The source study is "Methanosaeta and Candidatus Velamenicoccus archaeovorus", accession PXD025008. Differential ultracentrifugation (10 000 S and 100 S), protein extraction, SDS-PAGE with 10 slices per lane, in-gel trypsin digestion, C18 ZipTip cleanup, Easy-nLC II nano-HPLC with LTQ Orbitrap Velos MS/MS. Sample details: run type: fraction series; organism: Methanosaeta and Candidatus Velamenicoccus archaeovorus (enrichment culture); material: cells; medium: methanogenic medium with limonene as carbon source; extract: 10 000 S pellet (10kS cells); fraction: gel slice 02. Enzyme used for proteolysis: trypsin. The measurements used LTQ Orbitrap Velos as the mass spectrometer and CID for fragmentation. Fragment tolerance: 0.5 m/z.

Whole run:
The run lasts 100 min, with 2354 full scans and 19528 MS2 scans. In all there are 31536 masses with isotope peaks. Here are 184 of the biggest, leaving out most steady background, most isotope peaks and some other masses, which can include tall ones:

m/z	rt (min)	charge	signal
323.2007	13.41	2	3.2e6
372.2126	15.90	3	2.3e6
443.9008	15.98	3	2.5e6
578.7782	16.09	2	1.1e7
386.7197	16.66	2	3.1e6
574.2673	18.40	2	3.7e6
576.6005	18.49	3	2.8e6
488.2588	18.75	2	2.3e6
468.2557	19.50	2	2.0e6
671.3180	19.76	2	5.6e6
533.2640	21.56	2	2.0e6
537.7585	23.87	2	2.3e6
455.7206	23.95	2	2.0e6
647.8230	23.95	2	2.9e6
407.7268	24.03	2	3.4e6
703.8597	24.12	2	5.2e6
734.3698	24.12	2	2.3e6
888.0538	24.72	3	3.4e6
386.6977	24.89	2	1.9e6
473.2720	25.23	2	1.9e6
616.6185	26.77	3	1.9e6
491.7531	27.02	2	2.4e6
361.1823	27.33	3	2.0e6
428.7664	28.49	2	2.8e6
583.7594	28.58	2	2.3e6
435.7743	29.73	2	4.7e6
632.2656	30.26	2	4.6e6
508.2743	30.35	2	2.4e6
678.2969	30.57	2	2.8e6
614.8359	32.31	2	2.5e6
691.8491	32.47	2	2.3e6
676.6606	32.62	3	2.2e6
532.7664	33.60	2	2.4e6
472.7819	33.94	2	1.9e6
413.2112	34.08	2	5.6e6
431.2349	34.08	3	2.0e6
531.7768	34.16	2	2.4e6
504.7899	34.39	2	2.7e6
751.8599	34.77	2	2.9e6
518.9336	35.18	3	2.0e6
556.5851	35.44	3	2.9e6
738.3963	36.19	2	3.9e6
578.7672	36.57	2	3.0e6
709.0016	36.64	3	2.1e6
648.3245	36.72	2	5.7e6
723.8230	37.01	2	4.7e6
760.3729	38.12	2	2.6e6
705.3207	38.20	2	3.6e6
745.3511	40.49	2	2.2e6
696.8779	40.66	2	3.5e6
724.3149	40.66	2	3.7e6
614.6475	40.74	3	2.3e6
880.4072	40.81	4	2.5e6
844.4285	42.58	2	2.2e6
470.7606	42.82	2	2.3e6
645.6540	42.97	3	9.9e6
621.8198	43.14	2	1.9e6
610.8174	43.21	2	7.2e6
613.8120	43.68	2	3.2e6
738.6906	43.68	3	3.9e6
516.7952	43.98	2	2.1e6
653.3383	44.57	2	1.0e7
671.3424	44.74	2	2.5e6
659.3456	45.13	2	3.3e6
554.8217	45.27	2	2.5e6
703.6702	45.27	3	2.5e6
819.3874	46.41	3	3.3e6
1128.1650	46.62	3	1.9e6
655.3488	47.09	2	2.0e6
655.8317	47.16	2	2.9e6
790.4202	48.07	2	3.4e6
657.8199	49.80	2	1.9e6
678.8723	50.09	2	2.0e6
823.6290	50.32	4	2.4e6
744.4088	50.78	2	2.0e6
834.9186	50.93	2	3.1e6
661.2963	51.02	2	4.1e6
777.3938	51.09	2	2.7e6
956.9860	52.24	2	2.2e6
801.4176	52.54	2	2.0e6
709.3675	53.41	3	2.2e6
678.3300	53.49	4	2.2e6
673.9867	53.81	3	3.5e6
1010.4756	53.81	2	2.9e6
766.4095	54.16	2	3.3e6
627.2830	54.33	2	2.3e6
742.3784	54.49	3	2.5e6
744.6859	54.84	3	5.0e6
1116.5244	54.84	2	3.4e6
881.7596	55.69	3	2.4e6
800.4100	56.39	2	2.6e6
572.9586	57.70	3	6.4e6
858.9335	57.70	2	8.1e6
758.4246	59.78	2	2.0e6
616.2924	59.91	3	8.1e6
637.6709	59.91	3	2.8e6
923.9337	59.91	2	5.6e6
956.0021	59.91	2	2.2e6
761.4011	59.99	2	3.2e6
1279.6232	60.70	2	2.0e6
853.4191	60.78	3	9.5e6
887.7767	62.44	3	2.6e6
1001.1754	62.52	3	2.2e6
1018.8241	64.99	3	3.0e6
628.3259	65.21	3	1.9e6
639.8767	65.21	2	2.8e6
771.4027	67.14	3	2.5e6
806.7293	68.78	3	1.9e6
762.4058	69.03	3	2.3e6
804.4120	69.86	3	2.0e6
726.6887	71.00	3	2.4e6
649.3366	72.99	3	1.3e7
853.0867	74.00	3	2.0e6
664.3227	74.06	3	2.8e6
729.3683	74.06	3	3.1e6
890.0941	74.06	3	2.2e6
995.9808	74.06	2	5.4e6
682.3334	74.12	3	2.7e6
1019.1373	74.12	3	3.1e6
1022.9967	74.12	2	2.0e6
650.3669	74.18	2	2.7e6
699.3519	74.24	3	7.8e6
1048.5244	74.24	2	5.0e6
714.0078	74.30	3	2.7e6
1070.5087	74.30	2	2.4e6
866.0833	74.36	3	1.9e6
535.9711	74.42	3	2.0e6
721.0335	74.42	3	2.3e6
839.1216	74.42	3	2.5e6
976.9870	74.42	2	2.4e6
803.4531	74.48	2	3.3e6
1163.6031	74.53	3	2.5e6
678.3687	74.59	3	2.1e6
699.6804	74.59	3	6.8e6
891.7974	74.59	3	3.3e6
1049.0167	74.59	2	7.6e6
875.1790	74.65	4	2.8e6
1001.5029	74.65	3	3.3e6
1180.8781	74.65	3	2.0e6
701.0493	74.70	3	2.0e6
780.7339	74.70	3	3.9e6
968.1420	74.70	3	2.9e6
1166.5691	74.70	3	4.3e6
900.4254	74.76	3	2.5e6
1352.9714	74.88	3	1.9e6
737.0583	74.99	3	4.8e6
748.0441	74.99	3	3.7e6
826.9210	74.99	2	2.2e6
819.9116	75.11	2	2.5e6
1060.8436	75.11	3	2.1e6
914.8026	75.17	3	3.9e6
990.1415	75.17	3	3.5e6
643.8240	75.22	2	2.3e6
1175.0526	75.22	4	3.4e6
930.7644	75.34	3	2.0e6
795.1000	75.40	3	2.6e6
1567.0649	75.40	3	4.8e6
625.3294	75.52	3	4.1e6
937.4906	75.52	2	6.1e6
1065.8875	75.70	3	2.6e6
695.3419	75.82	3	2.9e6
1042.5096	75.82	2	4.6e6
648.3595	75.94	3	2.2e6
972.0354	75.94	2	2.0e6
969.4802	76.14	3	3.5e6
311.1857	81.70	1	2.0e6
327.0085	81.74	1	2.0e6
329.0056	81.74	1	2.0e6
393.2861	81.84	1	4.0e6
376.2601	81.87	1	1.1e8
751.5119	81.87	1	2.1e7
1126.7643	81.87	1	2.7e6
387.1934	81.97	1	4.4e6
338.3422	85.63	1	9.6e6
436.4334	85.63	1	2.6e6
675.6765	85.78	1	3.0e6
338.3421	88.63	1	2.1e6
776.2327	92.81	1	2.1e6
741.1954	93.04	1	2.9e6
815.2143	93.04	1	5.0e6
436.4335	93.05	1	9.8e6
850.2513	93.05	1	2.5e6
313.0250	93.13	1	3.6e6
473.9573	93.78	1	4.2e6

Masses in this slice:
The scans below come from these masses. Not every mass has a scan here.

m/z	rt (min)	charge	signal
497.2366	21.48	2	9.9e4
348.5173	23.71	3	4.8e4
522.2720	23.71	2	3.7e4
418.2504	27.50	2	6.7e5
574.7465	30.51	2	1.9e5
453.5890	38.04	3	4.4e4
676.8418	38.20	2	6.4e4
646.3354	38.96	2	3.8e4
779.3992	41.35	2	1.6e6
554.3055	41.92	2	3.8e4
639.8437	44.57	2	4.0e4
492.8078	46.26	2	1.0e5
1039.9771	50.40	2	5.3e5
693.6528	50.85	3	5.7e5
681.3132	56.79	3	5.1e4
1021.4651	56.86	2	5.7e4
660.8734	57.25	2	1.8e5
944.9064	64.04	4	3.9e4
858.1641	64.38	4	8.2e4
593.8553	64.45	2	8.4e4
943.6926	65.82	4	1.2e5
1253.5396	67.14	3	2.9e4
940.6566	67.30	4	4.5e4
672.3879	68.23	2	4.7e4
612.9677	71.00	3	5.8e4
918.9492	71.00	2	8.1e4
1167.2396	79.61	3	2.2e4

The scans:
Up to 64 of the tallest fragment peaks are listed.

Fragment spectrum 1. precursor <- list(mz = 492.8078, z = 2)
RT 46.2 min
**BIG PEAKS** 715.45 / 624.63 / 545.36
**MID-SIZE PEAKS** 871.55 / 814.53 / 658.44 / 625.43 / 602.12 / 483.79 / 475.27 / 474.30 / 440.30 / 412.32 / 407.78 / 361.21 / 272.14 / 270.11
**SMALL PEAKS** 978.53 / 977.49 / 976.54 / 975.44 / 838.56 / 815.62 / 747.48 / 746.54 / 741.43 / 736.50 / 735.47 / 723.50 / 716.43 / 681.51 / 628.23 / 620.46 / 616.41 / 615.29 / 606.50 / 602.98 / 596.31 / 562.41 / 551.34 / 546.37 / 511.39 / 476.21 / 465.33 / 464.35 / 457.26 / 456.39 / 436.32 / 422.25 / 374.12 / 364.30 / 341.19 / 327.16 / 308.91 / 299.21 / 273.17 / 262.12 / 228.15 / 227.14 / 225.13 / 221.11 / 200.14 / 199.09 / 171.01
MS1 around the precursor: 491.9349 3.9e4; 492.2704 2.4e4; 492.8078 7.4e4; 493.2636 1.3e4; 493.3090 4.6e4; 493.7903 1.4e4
Proposed peptide: LGVGLAIVDK
Probability correct: 0.99
Annotated peaks: 262.12 y2; 270.11 b3; 299.21 a4; 327.16 b4; 361.21 y3; 407.78 y8++; 412.32 a5; 422.25 b5-H2O; 436.32 y9++; 440.30 b5; 456.39 y4-H2O; 457.26 y4-NH3; 474.30 y4; 483.79 p-H2O++; 511.39 b6; 545.36 y5; 546.37 y5 iso1; 606.50 b7-H2O; 658.44 y6; 715.45 y7; 716.43 y7 iso1; 723.50 b8; 814.53 y8; 815.62 y8 iso1; 838.56 b9; 871.55 y9

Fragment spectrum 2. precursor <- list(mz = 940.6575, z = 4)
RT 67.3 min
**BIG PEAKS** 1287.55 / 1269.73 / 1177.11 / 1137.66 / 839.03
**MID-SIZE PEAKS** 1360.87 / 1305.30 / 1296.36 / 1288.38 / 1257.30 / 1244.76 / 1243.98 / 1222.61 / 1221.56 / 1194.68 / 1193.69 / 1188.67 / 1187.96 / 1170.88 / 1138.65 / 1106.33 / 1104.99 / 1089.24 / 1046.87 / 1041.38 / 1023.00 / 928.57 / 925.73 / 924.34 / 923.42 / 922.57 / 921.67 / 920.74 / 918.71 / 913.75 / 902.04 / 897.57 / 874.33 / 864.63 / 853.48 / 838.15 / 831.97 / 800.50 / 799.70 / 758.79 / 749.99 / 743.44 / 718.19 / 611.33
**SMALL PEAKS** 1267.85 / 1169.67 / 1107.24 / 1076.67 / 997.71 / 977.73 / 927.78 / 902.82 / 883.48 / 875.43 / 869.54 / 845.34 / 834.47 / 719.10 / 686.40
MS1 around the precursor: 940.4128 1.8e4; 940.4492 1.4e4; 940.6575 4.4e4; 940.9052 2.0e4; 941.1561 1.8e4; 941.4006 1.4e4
Proposed peptide: LVDTC[+71.0371]AAEFEAYTPYYYSTYEMEDESRPDTK as its M+1 isotope
Probability correct: 0.90
Annotated peaks: 611.33 b11++; 874.33 b8; 1076.67 y9; 1089.24 y17++; 1137.66 y18++; 1187.96 y19++; 1221.56 b11; 1222.61 b11 iso1; 1269.73 y20++; 1305.30 y21++

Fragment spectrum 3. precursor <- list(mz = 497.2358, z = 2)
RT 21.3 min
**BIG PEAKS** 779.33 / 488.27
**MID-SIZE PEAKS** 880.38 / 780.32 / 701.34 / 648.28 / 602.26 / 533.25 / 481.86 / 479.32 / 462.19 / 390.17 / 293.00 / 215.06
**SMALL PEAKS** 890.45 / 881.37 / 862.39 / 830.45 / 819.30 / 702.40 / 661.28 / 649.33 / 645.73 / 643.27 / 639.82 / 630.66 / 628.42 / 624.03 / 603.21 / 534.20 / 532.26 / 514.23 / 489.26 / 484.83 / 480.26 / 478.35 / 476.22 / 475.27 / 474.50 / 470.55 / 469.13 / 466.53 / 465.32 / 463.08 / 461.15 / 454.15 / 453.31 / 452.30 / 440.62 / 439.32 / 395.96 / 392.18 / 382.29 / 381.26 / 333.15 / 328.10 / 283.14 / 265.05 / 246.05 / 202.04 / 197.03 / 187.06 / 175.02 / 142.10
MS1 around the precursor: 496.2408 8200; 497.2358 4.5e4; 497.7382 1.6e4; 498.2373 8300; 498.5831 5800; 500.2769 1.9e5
Proposed peptide: ITMDAESAR
Probability correct: 0.99
Annotated peaks: 187.06 a2; 215.06 b2; 328.10 b3-H2O; 333.15 y3; 390.17 y7++; 440.62 y8++; 461.15 b4; 462.19 y4; 463.08 y4 iso1; 488.27 p-H2O++; 514.23 b5-H2O; 532.26 b5; 533.25 y5; 534.20 y5 iso1; 643.27 b6-H2O; 648.28 y6; 649.33 y6 iso1; 661.28 b6; 779.33 y7; 780.32 y7 iso1; 880.38 y8; 881.37 y8 iso1

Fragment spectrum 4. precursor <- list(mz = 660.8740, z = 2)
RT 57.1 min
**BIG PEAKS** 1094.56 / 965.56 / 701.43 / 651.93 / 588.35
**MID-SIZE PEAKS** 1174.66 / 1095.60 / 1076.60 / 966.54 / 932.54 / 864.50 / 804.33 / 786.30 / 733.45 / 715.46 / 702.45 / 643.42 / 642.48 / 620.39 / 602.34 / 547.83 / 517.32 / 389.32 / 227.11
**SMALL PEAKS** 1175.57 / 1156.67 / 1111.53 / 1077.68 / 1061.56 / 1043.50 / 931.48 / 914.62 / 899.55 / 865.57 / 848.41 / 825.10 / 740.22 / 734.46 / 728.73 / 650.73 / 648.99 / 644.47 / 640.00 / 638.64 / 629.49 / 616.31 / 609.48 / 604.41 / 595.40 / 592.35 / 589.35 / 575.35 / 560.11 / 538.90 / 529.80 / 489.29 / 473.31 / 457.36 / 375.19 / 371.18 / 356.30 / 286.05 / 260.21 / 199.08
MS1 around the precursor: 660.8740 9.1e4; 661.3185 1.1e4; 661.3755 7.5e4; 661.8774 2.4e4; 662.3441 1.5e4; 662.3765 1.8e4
Proposed peptide: LLETYLAQELK
Probability correct: 0.99
Annotated peaks: 227.11 b2; 260.21 y2; 356.30 b3; 371.18 y3-H2O; 389.32 y3; 457.36 b4; 517.32 y4; 538.90 y9-H2O++; 547.83 y9++; 588.35 y5; 589.35 y5 iso1; 592.35 a5; 602.34 b5-H2O; 604.41 y10++; 620.39 b5; 651.93 p-H2O++; 701.43 y6; 702.45 y6 iso1; 715.46 b6-H2O; 733.45 b6; 734.46 b6 iso1; 804.33 b7; 864.50 y7; 865.57 y7 iso1; 914.62 b8-H2O; 932.54 b8; 965.56 y8; 966.54 y8 iso1; 1043.50 b9-H2O; 1061.56 b9; 1076.60 y9-H2O; 1077.68 y9-H2O iso1; 1094.56 y9; 1095.60 y9 iso1; 1156.67 b10-H2O; 1174.66 b10; 1175.57 b10 iso1

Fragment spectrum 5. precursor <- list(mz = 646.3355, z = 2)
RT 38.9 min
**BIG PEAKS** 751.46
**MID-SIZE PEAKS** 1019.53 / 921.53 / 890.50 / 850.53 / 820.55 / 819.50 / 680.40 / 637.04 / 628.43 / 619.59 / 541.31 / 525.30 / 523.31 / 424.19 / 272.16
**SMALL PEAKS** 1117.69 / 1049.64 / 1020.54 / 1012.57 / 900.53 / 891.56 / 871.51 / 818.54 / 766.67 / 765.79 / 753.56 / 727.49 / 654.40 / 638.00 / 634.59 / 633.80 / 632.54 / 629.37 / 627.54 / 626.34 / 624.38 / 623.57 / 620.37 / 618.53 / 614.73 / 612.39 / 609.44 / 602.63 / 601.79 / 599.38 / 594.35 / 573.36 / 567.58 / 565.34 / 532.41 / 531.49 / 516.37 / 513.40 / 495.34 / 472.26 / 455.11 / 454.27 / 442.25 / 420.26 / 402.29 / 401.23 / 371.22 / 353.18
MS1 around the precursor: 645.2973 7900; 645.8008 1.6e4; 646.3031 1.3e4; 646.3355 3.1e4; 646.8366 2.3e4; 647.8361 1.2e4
Proposed peptide: EIQAVADYNIR
Probability correct: 0.99
Annotated peaks: 353.18 b3-H2O; 371.22 b3; 402.29 y3; 424.19 b4-H2O; 442.25 b4; 513.40 a5; 516.37 y9-H2O++; 523.31 b5-H2O; 525.30 y9++; 541.31 b5; 565.34 y4; 594.35 b6-H2O; 612.39 b6; 637.04 p-H2O++; 680.40 y5; 727.49 b7; 751.46 y6; 850.53 y7; 890.50 b8; 891.56 b8 iso1; 921.53 y8; 1049.64 y9; 1117.69 b10

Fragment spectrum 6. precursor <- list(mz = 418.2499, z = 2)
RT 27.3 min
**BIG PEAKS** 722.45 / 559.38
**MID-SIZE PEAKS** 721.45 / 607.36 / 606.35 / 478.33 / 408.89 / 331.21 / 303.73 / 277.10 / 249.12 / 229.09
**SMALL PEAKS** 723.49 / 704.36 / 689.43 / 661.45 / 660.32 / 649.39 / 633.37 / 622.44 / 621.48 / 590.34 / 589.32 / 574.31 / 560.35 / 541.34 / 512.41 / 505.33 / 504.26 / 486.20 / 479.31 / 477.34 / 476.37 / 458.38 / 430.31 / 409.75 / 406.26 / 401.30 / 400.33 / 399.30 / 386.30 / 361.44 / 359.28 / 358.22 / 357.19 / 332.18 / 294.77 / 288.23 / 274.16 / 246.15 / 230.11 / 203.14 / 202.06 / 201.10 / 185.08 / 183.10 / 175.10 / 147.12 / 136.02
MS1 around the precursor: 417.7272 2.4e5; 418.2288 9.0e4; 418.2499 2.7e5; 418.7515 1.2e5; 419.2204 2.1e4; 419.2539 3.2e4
Proposed peptide: IYEAIVK
Probability correct: 0.99
Annotated peaks: 136.02 immonium Y; 249.12 a2; 277.10 b2; 406.26 b3; 408.89 p-H2O++; 430.31 y4; 559.38 y5; 560.35 y5 iso1; 590.34 b5; 689.43 b6; 722.45 y6; 723.49 y6 iso1

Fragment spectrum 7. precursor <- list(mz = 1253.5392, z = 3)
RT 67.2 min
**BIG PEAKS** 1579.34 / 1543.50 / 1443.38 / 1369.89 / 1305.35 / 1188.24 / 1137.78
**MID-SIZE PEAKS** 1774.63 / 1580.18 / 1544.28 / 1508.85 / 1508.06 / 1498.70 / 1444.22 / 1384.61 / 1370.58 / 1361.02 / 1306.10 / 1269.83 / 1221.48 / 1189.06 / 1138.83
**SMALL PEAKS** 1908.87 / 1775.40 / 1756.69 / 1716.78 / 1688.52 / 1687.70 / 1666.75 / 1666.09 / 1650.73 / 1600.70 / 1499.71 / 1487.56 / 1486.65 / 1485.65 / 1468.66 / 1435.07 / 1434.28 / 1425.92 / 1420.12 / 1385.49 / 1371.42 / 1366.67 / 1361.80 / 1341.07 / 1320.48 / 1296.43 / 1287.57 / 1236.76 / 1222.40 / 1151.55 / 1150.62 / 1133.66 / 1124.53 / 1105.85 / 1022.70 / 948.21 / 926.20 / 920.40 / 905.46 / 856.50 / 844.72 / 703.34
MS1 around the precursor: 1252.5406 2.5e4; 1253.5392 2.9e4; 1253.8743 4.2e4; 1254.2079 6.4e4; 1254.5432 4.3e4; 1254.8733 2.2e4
Proposed peptide: LVDTC[+71.0371]AAEFEAYTPYYYSTYEMEDESRPDTK
Probability correct: 0.99
Annotated peaks: 703.34 y6; 844.72 y14++; 856.50 b8-H2O; 926.20 y15++; 1137.78 y18++; 1150.62 b10; 1188.24 y19++; 1221.48 b11; 1222.40 b11 iso1; 1269.83 y20++; 1305.35 y21++; 1361.02 y22-NH3++ or y22-H2O++; 1366.67 b12-H2O; 1369.89 y22++; 1384.61 b12; 1385.49 b12 iso1; 1434.28 y23-H2O++; 1443.38 y23++; 1468.66 b13-NH3; 1485.65 b13; 1486.65 b13 iso1; 1498.70 y24-H2O++; 1508.06 y24++; 1543.50 y25++; 1600.70 y13; 1687.70 y14; 1688.52 y14 iso1; 1908.87 b16

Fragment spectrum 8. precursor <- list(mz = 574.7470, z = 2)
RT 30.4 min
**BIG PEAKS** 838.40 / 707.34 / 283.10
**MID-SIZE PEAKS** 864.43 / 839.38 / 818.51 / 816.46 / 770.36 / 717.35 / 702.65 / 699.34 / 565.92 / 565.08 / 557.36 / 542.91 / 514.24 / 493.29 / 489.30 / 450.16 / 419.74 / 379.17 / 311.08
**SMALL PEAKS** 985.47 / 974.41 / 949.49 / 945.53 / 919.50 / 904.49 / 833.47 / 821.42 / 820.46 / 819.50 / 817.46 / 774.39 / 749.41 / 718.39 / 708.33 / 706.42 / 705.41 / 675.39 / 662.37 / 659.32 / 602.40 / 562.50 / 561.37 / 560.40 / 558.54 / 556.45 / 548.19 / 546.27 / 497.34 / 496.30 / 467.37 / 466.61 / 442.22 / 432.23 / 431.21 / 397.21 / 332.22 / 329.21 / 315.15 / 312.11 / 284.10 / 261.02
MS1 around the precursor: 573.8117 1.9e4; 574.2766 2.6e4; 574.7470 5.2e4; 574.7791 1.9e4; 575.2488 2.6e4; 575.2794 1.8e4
Proposed peptide: YFMEQAGM[+15.9949]R
Probability correct: 0.99
Annotated peaks: 283.10 a2; 311.08 b2; 379.17 y3; 419.74 y7++; 442.22 b3; 450.16 y4; 493.29 y8++; 561.37 y5-NH3; 699.34 b5; 707.34 y6; 708.33 y6 iso1; 770.36 b6; 838.40 y7; 839.38 y7 iso1; 974.41 b8; 985.47 y8

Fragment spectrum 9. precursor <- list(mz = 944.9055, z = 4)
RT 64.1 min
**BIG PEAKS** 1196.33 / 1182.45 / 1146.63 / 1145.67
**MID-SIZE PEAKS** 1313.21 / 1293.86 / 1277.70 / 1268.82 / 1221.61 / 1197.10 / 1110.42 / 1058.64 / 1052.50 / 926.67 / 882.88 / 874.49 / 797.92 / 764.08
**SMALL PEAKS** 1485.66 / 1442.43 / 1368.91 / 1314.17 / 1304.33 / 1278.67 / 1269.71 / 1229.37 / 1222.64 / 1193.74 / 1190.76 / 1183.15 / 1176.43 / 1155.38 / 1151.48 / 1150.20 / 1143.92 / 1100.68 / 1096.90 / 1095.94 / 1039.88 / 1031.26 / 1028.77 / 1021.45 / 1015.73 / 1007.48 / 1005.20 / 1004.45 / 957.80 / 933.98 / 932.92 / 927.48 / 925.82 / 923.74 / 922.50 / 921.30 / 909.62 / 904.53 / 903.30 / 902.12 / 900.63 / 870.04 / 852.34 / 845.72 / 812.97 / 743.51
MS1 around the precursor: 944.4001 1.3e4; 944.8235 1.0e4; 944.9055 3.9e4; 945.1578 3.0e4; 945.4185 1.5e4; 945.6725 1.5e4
Proposed peptide: LVDTC[+71.0371]AAEFEAYTPYYYSTYEM[+15.9949]EDESRPDTK as its M+2 isotope
Probability correct: 0.90
Annotated peaks: 797.92 y19+++; 874.49 b8; 1015.73 y16++; 1021.45 b9; 1145.67 y18++; 1182.45 y29-H2O+++; 1196.33 y19++; 1221.61 b11; 1222.64 b11 iso1; 1277.70 y20++; 1313.21 y21++; 1485.66 b13

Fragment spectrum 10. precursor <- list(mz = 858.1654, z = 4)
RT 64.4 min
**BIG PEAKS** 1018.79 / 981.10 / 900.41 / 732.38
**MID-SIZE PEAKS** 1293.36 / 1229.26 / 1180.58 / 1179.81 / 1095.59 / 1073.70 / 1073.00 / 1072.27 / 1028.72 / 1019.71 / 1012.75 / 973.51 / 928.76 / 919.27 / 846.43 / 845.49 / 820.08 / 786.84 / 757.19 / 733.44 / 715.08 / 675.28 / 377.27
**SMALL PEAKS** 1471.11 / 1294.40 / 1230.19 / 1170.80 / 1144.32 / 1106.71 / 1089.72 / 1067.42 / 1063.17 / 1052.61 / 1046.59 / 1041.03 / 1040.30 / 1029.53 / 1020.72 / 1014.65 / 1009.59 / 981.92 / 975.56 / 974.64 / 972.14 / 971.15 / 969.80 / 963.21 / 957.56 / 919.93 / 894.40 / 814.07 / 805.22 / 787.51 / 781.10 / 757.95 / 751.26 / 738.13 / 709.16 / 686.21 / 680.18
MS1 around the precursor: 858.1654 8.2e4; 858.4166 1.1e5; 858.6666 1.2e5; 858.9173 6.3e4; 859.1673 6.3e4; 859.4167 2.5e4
Proposed peptide: DGIHGATFSSGELTHESESLSSGAVQIGNAITEK
Probability correct: 0.99
Annotated peaks: 377.27 y3; 675.28 y6; 732.38 y7; 733.44 y7 iso1; 786.84 b24+++; 820.08 y24+++ or b25+++; 845.49 y8; 846.43 y8 iso1; 900.41 b27+++; 919.27 b28+++ or b18-H2O++; 928.76 b18++; 972.14 b19++; 973.51 y9 or b10; 981.10 b30+++; 1018.79 b31+++; 1028.72 b20++; 1052.61 b32+++; 1063.17 b21-H2O++; 1072.27 b21++; 1095.59 b33+++; 1144.32 b23++; 1179.81 b24++; 1229.26 y24++ or b25++; 1293.36 b26++

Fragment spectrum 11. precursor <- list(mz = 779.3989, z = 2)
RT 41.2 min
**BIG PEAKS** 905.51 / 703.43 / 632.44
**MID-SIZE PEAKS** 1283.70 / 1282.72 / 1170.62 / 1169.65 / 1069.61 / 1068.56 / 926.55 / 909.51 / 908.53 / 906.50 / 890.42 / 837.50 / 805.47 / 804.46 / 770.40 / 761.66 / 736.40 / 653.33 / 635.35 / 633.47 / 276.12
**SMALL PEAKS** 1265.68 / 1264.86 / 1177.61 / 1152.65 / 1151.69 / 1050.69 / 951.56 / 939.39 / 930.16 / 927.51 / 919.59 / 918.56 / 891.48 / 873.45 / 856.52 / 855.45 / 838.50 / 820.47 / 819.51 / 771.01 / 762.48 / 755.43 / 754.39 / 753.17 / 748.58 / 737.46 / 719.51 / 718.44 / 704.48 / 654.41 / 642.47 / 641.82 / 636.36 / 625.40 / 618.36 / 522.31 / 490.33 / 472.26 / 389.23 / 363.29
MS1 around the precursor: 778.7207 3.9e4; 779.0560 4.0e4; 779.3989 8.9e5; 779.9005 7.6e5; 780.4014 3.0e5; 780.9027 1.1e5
Proposed peptide: unknown

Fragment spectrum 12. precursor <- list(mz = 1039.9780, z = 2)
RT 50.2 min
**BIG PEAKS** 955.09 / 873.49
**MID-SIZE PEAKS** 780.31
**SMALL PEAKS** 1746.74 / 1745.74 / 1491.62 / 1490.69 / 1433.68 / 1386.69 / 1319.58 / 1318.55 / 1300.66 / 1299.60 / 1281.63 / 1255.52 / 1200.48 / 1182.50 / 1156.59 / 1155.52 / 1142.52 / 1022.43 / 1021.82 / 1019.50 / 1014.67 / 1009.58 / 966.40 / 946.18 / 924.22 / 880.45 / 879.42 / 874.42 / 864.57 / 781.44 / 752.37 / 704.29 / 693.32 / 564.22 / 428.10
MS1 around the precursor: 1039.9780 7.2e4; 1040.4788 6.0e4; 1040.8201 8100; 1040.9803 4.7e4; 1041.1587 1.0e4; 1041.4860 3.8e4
Proposed peptide: AVYPGTGDYIYVSEGNMSR
Probability correct: 0.99
Annotated peaks: 564.22 y5; 693.32 y6; 780.31 y7; 781.44 y7 iso1; 864.57 y16-H2O++; 873.49 y16++; 879.42 y8; 880.45 y8 iso1; 955.09 y17++; 1155.52 y10; 1156.59 y10 iso1; 1182.50 b11-H2O; 1200.48 b11; 1281.63 b12-H2O; 1299.60 b12; 1318.55 y11; 1319.58 y11 iso1; 1386.69 b13; 1490.69 y13; 1491.62 y13 iso1; 1745.74 y16; 1746.74 y16 iso1

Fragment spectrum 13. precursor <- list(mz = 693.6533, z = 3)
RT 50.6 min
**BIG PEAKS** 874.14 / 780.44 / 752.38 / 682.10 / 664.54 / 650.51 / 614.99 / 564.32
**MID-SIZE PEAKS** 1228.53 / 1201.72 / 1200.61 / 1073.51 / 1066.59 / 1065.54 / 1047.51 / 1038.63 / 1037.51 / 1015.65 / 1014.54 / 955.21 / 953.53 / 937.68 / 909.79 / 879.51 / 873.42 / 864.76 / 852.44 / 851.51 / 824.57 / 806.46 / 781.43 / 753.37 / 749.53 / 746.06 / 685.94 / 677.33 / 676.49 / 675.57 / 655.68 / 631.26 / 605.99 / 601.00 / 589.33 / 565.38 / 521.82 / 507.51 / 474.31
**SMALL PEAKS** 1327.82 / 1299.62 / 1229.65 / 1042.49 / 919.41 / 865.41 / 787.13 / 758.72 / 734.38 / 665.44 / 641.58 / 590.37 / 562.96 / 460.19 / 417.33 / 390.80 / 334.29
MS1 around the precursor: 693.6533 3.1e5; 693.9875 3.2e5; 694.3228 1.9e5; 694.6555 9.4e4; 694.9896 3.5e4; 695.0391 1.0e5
The same neutral mass as scan 12, at another charge and at about the same time. The peaks in common include that scan's b11, b12, y5, y7, y8, y16++ and y17++.
Proposed peptide: AVYPGTGDYIYVSEGNMSR
Probability correct: 0.99
Annotated peaks: 334.29 b3; 390.80 y7++; 521.82 y9++; 564.32 y5; 565.38 y5 iso1; 589.33 b6; 590.37 b6 iso1; 601.00 b11++; 641.58 b12-H2O++; 650.51 b12++; 746.06 y13++; 749.53 b14-H2O++; 758.72 b14++; 780.44 y7; 781.43 y7 iso1; 787.13 b15++; 873.42 y16++; 879.51 y8; 909.79 b17++; 955.21 y17++; 1037.51 b10; 1038.63 b10 iso1; 1042.49 y9; 1200.61 b11; 1201.72 b11 iso1; 1299.62 b12

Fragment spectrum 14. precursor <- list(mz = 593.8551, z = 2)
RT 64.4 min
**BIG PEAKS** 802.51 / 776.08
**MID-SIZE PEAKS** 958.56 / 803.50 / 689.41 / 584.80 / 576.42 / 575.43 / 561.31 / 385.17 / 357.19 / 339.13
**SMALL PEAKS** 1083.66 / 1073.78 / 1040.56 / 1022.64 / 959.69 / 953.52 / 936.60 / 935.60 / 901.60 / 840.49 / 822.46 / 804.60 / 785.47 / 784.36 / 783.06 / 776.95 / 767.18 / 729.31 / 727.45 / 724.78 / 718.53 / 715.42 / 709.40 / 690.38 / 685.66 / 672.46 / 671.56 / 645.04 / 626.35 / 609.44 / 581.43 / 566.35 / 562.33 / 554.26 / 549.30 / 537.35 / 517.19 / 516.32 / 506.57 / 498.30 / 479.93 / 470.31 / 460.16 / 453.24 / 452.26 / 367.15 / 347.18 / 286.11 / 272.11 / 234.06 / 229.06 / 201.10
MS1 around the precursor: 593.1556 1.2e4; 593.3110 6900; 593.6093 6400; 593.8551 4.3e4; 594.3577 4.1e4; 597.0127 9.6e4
Proposed peptide: LDGVLQTLLSK
Probability correct: 0.99
Annotated peaks: 201.10 a2; 229.06 b2; 234.06 y2; 286.11 b3; 347.18 y3; 357.19 a4; 367.15 b4-H2O; 385.17 b4; 460.16 y4; 470.31 a5; 479.93 y9++; 498.30 b5; 561.31 y5; 562.33 y5 iso1; 584.80 p-H2O++; 626.35 b6; 672.46 y6-NH3; 689.41 y6; 690.38 y6 iso1; 709.40 b7-H2O; 727.45 b7; 802.51 y7; 803.50 y7 iso1; 822.46 b8-H2O; 840.49 b8; 901.60 y8; 935.60 b9-H2O; 953.52 b9; 958.56 y9; 959.69 y9 iso1; 1022.64 b10-H2O; 1040.56 b10

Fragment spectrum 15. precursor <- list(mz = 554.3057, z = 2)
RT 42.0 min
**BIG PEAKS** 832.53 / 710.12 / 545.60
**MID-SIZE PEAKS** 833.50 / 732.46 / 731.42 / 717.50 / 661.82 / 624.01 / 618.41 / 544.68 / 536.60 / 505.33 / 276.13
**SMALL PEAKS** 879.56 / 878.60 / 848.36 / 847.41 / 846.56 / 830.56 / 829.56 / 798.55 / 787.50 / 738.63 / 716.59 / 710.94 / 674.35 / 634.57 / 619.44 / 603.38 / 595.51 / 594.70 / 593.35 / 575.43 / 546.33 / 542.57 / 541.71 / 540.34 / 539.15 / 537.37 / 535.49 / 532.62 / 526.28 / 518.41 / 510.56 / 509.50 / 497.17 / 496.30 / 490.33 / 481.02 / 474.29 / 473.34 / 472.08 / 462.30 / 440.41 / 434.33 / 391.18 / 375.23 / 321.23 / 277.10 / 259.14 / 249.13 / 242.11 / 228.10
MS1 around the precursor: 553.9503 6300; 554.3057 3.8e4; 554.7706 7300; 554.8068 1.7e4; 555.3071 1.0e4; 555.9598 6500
Proposed peptide: FQDVIALSSK
Probability correct: 0.99
Annotated peaks: 259.14 b2-NH3; 276.13 b2; 321.23 y3; 391.18 b3; 434.33 y4; 462.30 a4; 473.34 b4-NH3; 490.33 b4; 505.33 y5; 545.60 p-H2O++; 603.38 b5; 618.41 y6; 619.44 y6 iso1; 674.35 b6; 717.50 y7; 787.50 b7; 832.53 y8; 833.50 y8 iso1; 846.56 a8

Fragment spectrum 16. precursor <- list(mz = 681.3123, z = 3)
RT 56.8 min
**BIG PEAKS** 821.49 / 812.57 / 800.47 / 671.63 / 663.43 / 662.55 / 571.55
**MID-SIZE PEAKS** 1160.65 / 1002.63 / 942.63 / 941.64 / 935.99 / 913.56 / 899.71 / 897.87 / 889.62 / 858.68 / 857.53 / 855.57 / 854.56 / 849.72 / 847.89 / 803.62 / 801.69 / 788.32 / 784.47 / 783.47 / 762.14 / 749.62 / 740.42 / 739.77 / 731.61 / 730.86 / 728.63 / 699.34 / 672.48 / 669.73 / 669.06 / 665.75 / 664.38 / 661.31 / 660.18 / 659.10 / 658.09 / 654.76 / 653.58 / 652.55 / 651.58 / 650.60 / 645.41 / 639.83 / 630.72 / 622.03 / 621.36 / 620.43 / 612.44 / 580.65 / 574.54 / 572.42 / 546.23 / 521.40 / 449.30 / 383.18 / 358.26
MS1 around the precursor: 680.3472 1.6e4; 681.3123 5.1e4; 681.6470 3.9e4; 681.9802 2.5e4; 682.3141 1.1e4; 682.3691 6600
Proposed peptide: ESAIYSIEEGYTSYTSNK
Probability correct: 0.99
Annotated peaks: 449.30 y4; 546.23 b5-H2O; 612.44 y5; 622.03 b11++; 639.83 y11++; 699.34 y6; 800.47 y7; 812.57 y14-H2O++; 821.49 y14++; 847.89 b15++; 913.56 y16++

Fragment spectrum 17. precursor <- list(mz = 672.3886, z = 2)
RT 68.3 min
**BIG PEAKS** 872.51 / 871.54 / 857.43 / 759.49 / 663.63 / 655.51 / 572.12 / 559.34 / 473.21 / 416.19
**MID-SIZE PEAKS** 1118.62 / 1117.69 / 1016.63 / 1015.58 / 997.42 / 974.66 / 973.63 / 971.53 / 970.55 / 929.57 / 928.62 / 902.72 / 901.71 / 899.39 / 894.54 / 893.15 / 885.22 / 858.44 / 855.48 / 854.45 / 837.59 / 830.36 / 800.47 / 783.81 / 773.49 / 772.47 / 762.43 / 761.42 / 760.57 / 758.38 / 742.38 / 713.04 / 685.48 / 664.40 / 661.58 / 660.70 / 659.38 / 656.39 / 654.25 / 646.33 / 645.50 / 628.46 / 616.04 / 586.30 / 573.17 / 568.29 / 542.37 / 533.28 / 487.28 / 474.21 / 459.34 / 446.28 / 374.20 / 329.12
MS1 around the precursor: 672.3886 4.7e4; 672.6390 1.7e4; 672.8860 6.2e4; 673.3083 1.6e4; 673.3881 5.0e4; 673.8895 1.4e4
Proposed peptide: ILFIGDIVGSPGR
Probability correct: 0.99
Annotated peaks: 329.12 y3; 374.20 b3; 416.19 y4; 459.34 a4; 473.21 y5; 474.21 y5 iso1; 487.28 b4; 559.34 y11++; 572.12 y6; 573.17 y6 iso1; 616.04 y12++; 659.38 b6; 663.63 p-H2O++; 685.48 y7; 772.47 b7; 773.49 b7 iso1; 800.47 y8; 857.43 y9; 858.44 y9 iso1; 871.54 b8; 928.62 b9; 929.57 b9 iso1; 970.55 y10; 971.53 y10 iso1; 1015.58 b10; 1016.63 b10 iso1; 1117.69 y11; 1118.62 y11 iso1

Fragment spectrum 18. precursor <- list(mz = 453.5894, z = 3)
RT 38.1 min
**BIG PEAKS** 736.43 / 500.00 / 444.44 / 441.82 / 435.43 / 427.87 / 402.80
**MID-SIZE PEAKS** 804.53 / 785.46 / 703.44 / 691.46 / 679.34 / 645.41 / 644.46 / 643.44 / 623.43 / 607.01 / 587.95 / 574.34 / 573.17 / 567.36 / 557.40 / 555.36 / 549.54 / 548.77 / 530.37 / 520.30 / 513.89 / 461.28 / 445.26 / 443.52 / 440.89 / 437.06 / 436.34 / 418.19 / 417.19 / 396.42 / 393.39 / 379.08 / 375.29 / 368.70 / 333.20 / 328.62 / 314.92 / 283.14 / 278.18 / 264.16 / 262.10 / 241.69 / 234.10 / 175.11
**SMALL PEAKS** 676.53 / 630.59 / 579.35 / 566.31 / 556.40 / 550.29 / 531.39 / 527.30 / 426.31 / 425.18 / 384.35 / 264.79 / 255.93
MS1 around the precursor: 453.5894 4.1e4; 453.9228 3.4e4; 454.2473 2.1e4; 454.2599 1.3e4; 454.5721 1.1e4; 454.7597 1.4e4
Proposed peptide: VKDIVTELQGEK
Probability correct: 0.99
Annotated peaks: 278.18 b5++; 333.20 y3; 393.39 b7++; 402.80 y7++; 461.28 y4; 513.89 b9++; 555.36 b5; 556.40 b5 iso1; 566.31 y10++; 574.34 y5; 607.01 b11++; 630.59 y11++; 703.44 y6; 785.46 b7

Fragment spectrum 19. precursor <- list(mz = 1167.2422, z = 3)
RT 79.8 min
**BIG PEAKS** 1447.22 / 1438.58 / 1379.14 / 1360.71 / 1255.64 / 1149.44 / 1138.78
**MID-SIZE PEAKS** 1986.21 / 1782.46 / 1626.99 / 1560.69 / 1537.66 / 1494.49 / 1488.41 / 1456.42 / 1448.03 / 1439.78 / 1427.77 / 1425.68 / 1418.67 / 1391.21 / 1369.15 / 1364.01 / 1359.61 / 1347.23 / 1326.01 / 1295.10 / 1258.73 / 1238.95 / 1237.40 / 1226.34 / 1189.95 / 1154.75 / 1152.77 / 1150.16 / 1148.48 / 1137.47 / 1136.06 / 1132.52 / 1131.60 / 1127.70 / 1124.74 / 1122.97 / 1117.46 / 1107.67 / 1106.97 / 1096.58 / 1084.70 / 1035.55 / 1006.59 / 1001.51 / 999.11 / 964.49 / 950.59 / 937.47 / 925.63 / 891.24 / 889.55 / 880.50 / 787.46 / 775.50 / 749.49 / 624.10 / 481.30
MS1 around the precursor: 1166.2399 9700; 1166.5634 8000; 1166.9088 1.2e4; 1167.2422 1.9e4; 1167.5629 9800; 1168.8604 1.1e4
Proposed peptide: unknown

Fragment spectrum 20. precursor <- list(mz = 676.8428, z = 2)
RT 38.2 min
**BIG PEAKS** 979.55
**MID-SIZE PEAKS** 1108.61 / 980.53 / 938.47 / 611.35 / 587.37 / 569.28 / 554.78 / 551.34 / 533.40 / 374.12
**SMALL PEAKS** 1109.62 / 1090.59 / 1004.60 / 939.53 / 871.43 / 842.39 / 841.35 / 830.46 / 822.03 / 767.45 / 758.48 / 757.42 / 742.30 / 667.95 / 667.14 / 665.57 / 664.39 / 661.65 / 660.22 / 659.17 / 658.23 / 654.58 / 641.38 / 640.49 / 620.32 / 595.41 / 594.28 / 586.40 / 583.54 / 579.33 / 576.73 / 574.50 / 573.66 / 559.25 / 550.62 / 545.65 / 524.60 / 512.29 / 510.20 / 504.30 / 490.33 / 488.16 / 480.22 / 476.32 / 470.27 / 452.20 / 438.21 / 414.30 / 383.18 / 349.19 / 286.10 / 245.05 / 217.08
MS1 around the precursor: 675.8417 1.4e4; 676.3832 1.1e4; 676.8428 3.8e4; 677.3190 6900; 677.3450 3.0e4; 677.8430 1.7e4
Proposed peptide: LMEPDGVVYTTK
Probability correct: 0.99
Annotated peaks: 217.08 a2; 245.05 b2; 349.19 y3; 374.12 b3; 490.33 y9++; 512.29 y4; 554.78 y10++; 569.28 b5-NH3; 586.40 b5; 594.28 y5-NH3; 611.35 y5; 620.32 y11++; 742.30 b7; 767.45 y7; 841.35 b8; 842.39 b8 iso1; 979.55 y9; 980.53 y9 iso1; 1004.60 b9; 1090.59 y10-H2O; 1108.61 y10; 1109.62 y10 iso1

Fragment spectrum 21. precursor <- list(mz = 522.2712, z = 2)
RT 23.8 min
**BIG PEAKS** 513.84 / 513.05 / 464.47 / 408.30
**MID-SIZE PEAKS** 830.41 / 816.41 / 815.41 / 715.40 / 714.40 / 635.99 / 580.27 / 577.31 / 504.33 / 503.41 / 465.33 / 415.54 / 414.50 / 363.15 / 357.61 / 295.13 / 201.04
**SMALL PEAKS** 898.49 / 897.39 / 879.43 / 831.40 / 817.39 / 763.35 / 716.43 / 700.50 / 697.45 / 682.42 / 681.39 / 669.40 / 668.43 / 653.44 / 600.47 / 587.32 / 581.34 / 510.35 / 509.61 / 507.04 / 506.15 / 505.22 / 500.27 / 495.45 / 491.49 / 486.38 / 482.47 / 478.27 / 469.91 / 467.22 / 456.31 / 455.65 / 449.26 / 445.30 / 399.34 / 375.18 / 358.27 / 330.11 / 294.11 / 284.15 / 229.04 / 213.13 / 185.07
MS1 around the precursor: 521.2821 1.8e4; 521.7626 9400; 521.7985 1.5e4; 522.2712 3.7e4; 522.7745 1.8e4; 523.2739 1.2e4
Proposed peptide: DLTHITSEK
Probability correct: 0.99
Annotated peaks: 201.04 a2; 229.04 b2; 330.11 b3; 357.61 y6++; 363.15 y3; 408.30 y7++; 464.47 y4 or y8++; 467.22 b4; 513.05 p-H2O++; 577.31 y5; 580.27 b5; 681.39 b6; 714.40 y6; 715.40 y6 iso1; 815.41 y7; 816.41 y7 iso1; 879.43 b8-H2O; 897.39 b8; 898.49 b8 iso1

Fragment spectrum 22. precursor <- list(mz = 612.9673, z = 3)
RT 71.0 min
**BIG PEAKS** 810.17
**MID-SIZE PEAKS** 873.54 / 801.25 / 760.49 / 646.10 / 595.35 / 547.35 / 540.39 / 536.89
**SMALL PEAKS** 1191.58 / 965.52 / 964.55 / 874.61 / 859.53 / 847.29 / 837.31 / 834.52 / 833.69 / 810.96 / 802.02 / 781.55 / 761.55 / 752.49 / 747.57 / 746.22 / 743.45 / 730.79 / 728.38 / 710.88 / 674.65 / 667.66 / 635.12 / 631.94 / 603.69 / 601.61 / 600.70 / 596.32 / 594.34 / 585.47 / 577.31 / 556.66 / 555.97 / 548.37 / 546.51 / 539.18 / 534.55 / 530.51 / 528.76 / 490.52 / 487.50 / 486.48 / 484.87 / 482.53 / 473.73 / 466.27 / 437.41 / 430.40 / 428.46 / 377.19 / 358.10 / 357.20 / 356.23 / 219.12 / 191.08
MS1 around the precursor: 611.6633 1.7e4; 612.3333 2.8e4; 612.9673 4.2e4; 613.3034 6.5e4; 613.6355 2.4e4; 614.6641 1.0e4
Proposed peptide: SMPGMMETVLNVGLTEK
Probability correct: 0.99
Annotated peaks: 191.08 a2; 219.12 b2; 377.19 y3; 437.41 y8++; 473.73 b9-H2O++; 547.35 y5; 548.37 y5 iso1; 646.10 b12++; 743.45 y7-NH3; 760.49 y7; 781.55 b15++; 801.25 y15-H2O++ or y15-NH3++; 810.17 y15++; 873.54 y8; 874.61 y8 iso1; 964.55 b9; 965.52 b9 iso1; 1191.58 b11

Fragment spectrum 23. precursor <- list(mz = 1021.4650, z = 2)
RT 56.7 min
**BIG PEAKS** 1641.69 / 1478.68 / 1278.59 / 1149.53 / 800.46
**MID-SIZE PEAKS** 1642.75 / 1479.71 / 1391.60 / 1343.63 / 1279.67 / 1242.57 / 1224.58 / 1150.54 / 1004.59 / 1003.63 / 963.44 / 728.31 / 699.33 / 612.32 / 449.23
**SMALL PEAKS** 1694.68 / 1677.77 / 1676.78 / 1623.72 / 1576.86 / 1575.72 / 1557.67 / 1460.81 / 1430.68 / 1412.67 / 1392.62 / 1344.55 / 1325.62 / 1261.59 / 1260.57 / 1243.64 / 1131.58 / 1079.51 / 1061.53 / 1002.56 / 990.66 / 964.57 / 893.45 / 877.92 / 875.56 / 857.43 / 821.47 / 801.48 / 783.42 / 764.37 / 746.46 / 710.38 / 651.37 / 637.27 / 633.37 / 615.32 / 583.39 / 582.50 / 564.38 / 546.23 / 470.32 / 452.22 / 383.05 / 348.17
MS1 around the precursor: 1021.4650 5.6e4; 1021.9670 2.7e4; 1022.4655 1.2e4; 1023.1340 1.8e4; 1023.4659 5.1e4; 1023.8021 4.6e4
Same neutral mass as scan 16, at another charge and at about the same time. The peaks in common include that scan's y4, y5, y6, y7 and y14++.
Proposed peptide: ESAIYSIEEGYTSYTSNK
Probability correct: 0.99
Annotated peaks: 348.17 y3; 449.23 y4; 546.23 b5-H2O; 564.38 b5; 612.32 y5; 633.37 b6-H2O; 651.37 b6; 699.33 y6; 746.46 b7-H2O; 764.37 b7; 783.42 y7-NH3; 800.46 y7; 801.48 y7 iso1; 821.47 y14++; 875.56 b8-H2O; 877.92 y15++; 893.45 b8; 963.44 y8; 964.57 y8 iso1; 1002.56 y9-H2O; 1061.53 b10-H2O; 1079.51 b10; 1131.58 y10-H2O; 1149.53 y10; 1150.54 y10 iso1; 1224.58 b11-H2O; 1242.57 b11; 1243.64 b11 iso1; 1260.57 y11-H2O; 1278.59 y11; 1279.67 y11 iso1; 1325.62 b12-H2O; 1343.63 b12; 1344.55 b12 iso1; 1391.60 y12; 1392.62 y12 iso1; 1412.67 b13-H2O; 1430.68 b13; 1460.81 y13-H2O; 1478.68 y13; 1479.71 y13 iso1; 1575.72 b14-H2O; 1576.86 b14-H2O iso1; 1623.72 y14-H2O; 1641.69 y14; 1642.75 y14 iso1; 1676.78 b15-H2O; 1694.68 b15

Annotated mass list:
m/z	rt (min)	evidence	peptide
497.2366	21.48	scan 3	ITMDAESAR
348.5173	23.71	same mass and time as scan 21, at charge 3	DLTHITSEK
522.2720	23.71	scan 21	DLTHITSEK
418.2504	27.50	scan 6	IYEAIVK
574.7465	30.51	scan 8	YFMEQAGM[+15.9949]R
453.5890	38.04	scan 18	VKDIVTELQGEK
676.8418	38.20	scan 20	LMEPDGVVYTTK
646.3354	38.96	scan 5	EIQAVADYNIR
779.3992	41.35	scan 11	unknown
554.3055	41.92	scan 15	FQDVIALSSK
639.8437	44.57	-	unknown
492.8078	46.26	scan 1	LGVGLAIVDK
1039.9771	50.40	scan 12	AVYPGTGDYIYVSEGNMSR
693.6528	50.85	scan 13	AVYPGTGDYIYVSEGNMSR
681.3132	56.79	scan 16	ESAIYSIEEGYTSYTSNK
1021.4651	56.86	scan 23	ESAIYSIEEGYTSYTSNK
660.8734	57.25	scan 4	LLETYLAQELK
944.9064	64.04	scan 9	LVDTC[+71.0371]AAEFEAYTPYYYSTYEM[+15.9949]EDESRPDTK as its M+2 isotope
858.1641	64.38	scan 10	DGIHGATFSSGELTHESESLSSGAVQIGNAITEK
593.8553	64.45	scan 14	LDGVLQTLLSK
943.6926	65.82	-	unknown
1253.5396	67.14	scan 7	LVDTC[+71.0371]AAEFEAYTPYYYSTYEMEDESRPDTK
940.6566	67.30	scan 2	LVDTC[+71.0371]AAEFEAYTPYYYSTYEMEDESRPDTK as its M+1 isotope
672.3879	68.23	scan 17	ILFIGDIVGSPGR
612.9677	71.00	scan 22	SMPGMMETVLNVGLTEK
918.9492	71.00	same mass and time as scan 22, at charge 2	SMPGMMETVLNVGLTEK
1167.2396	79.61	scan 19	unknown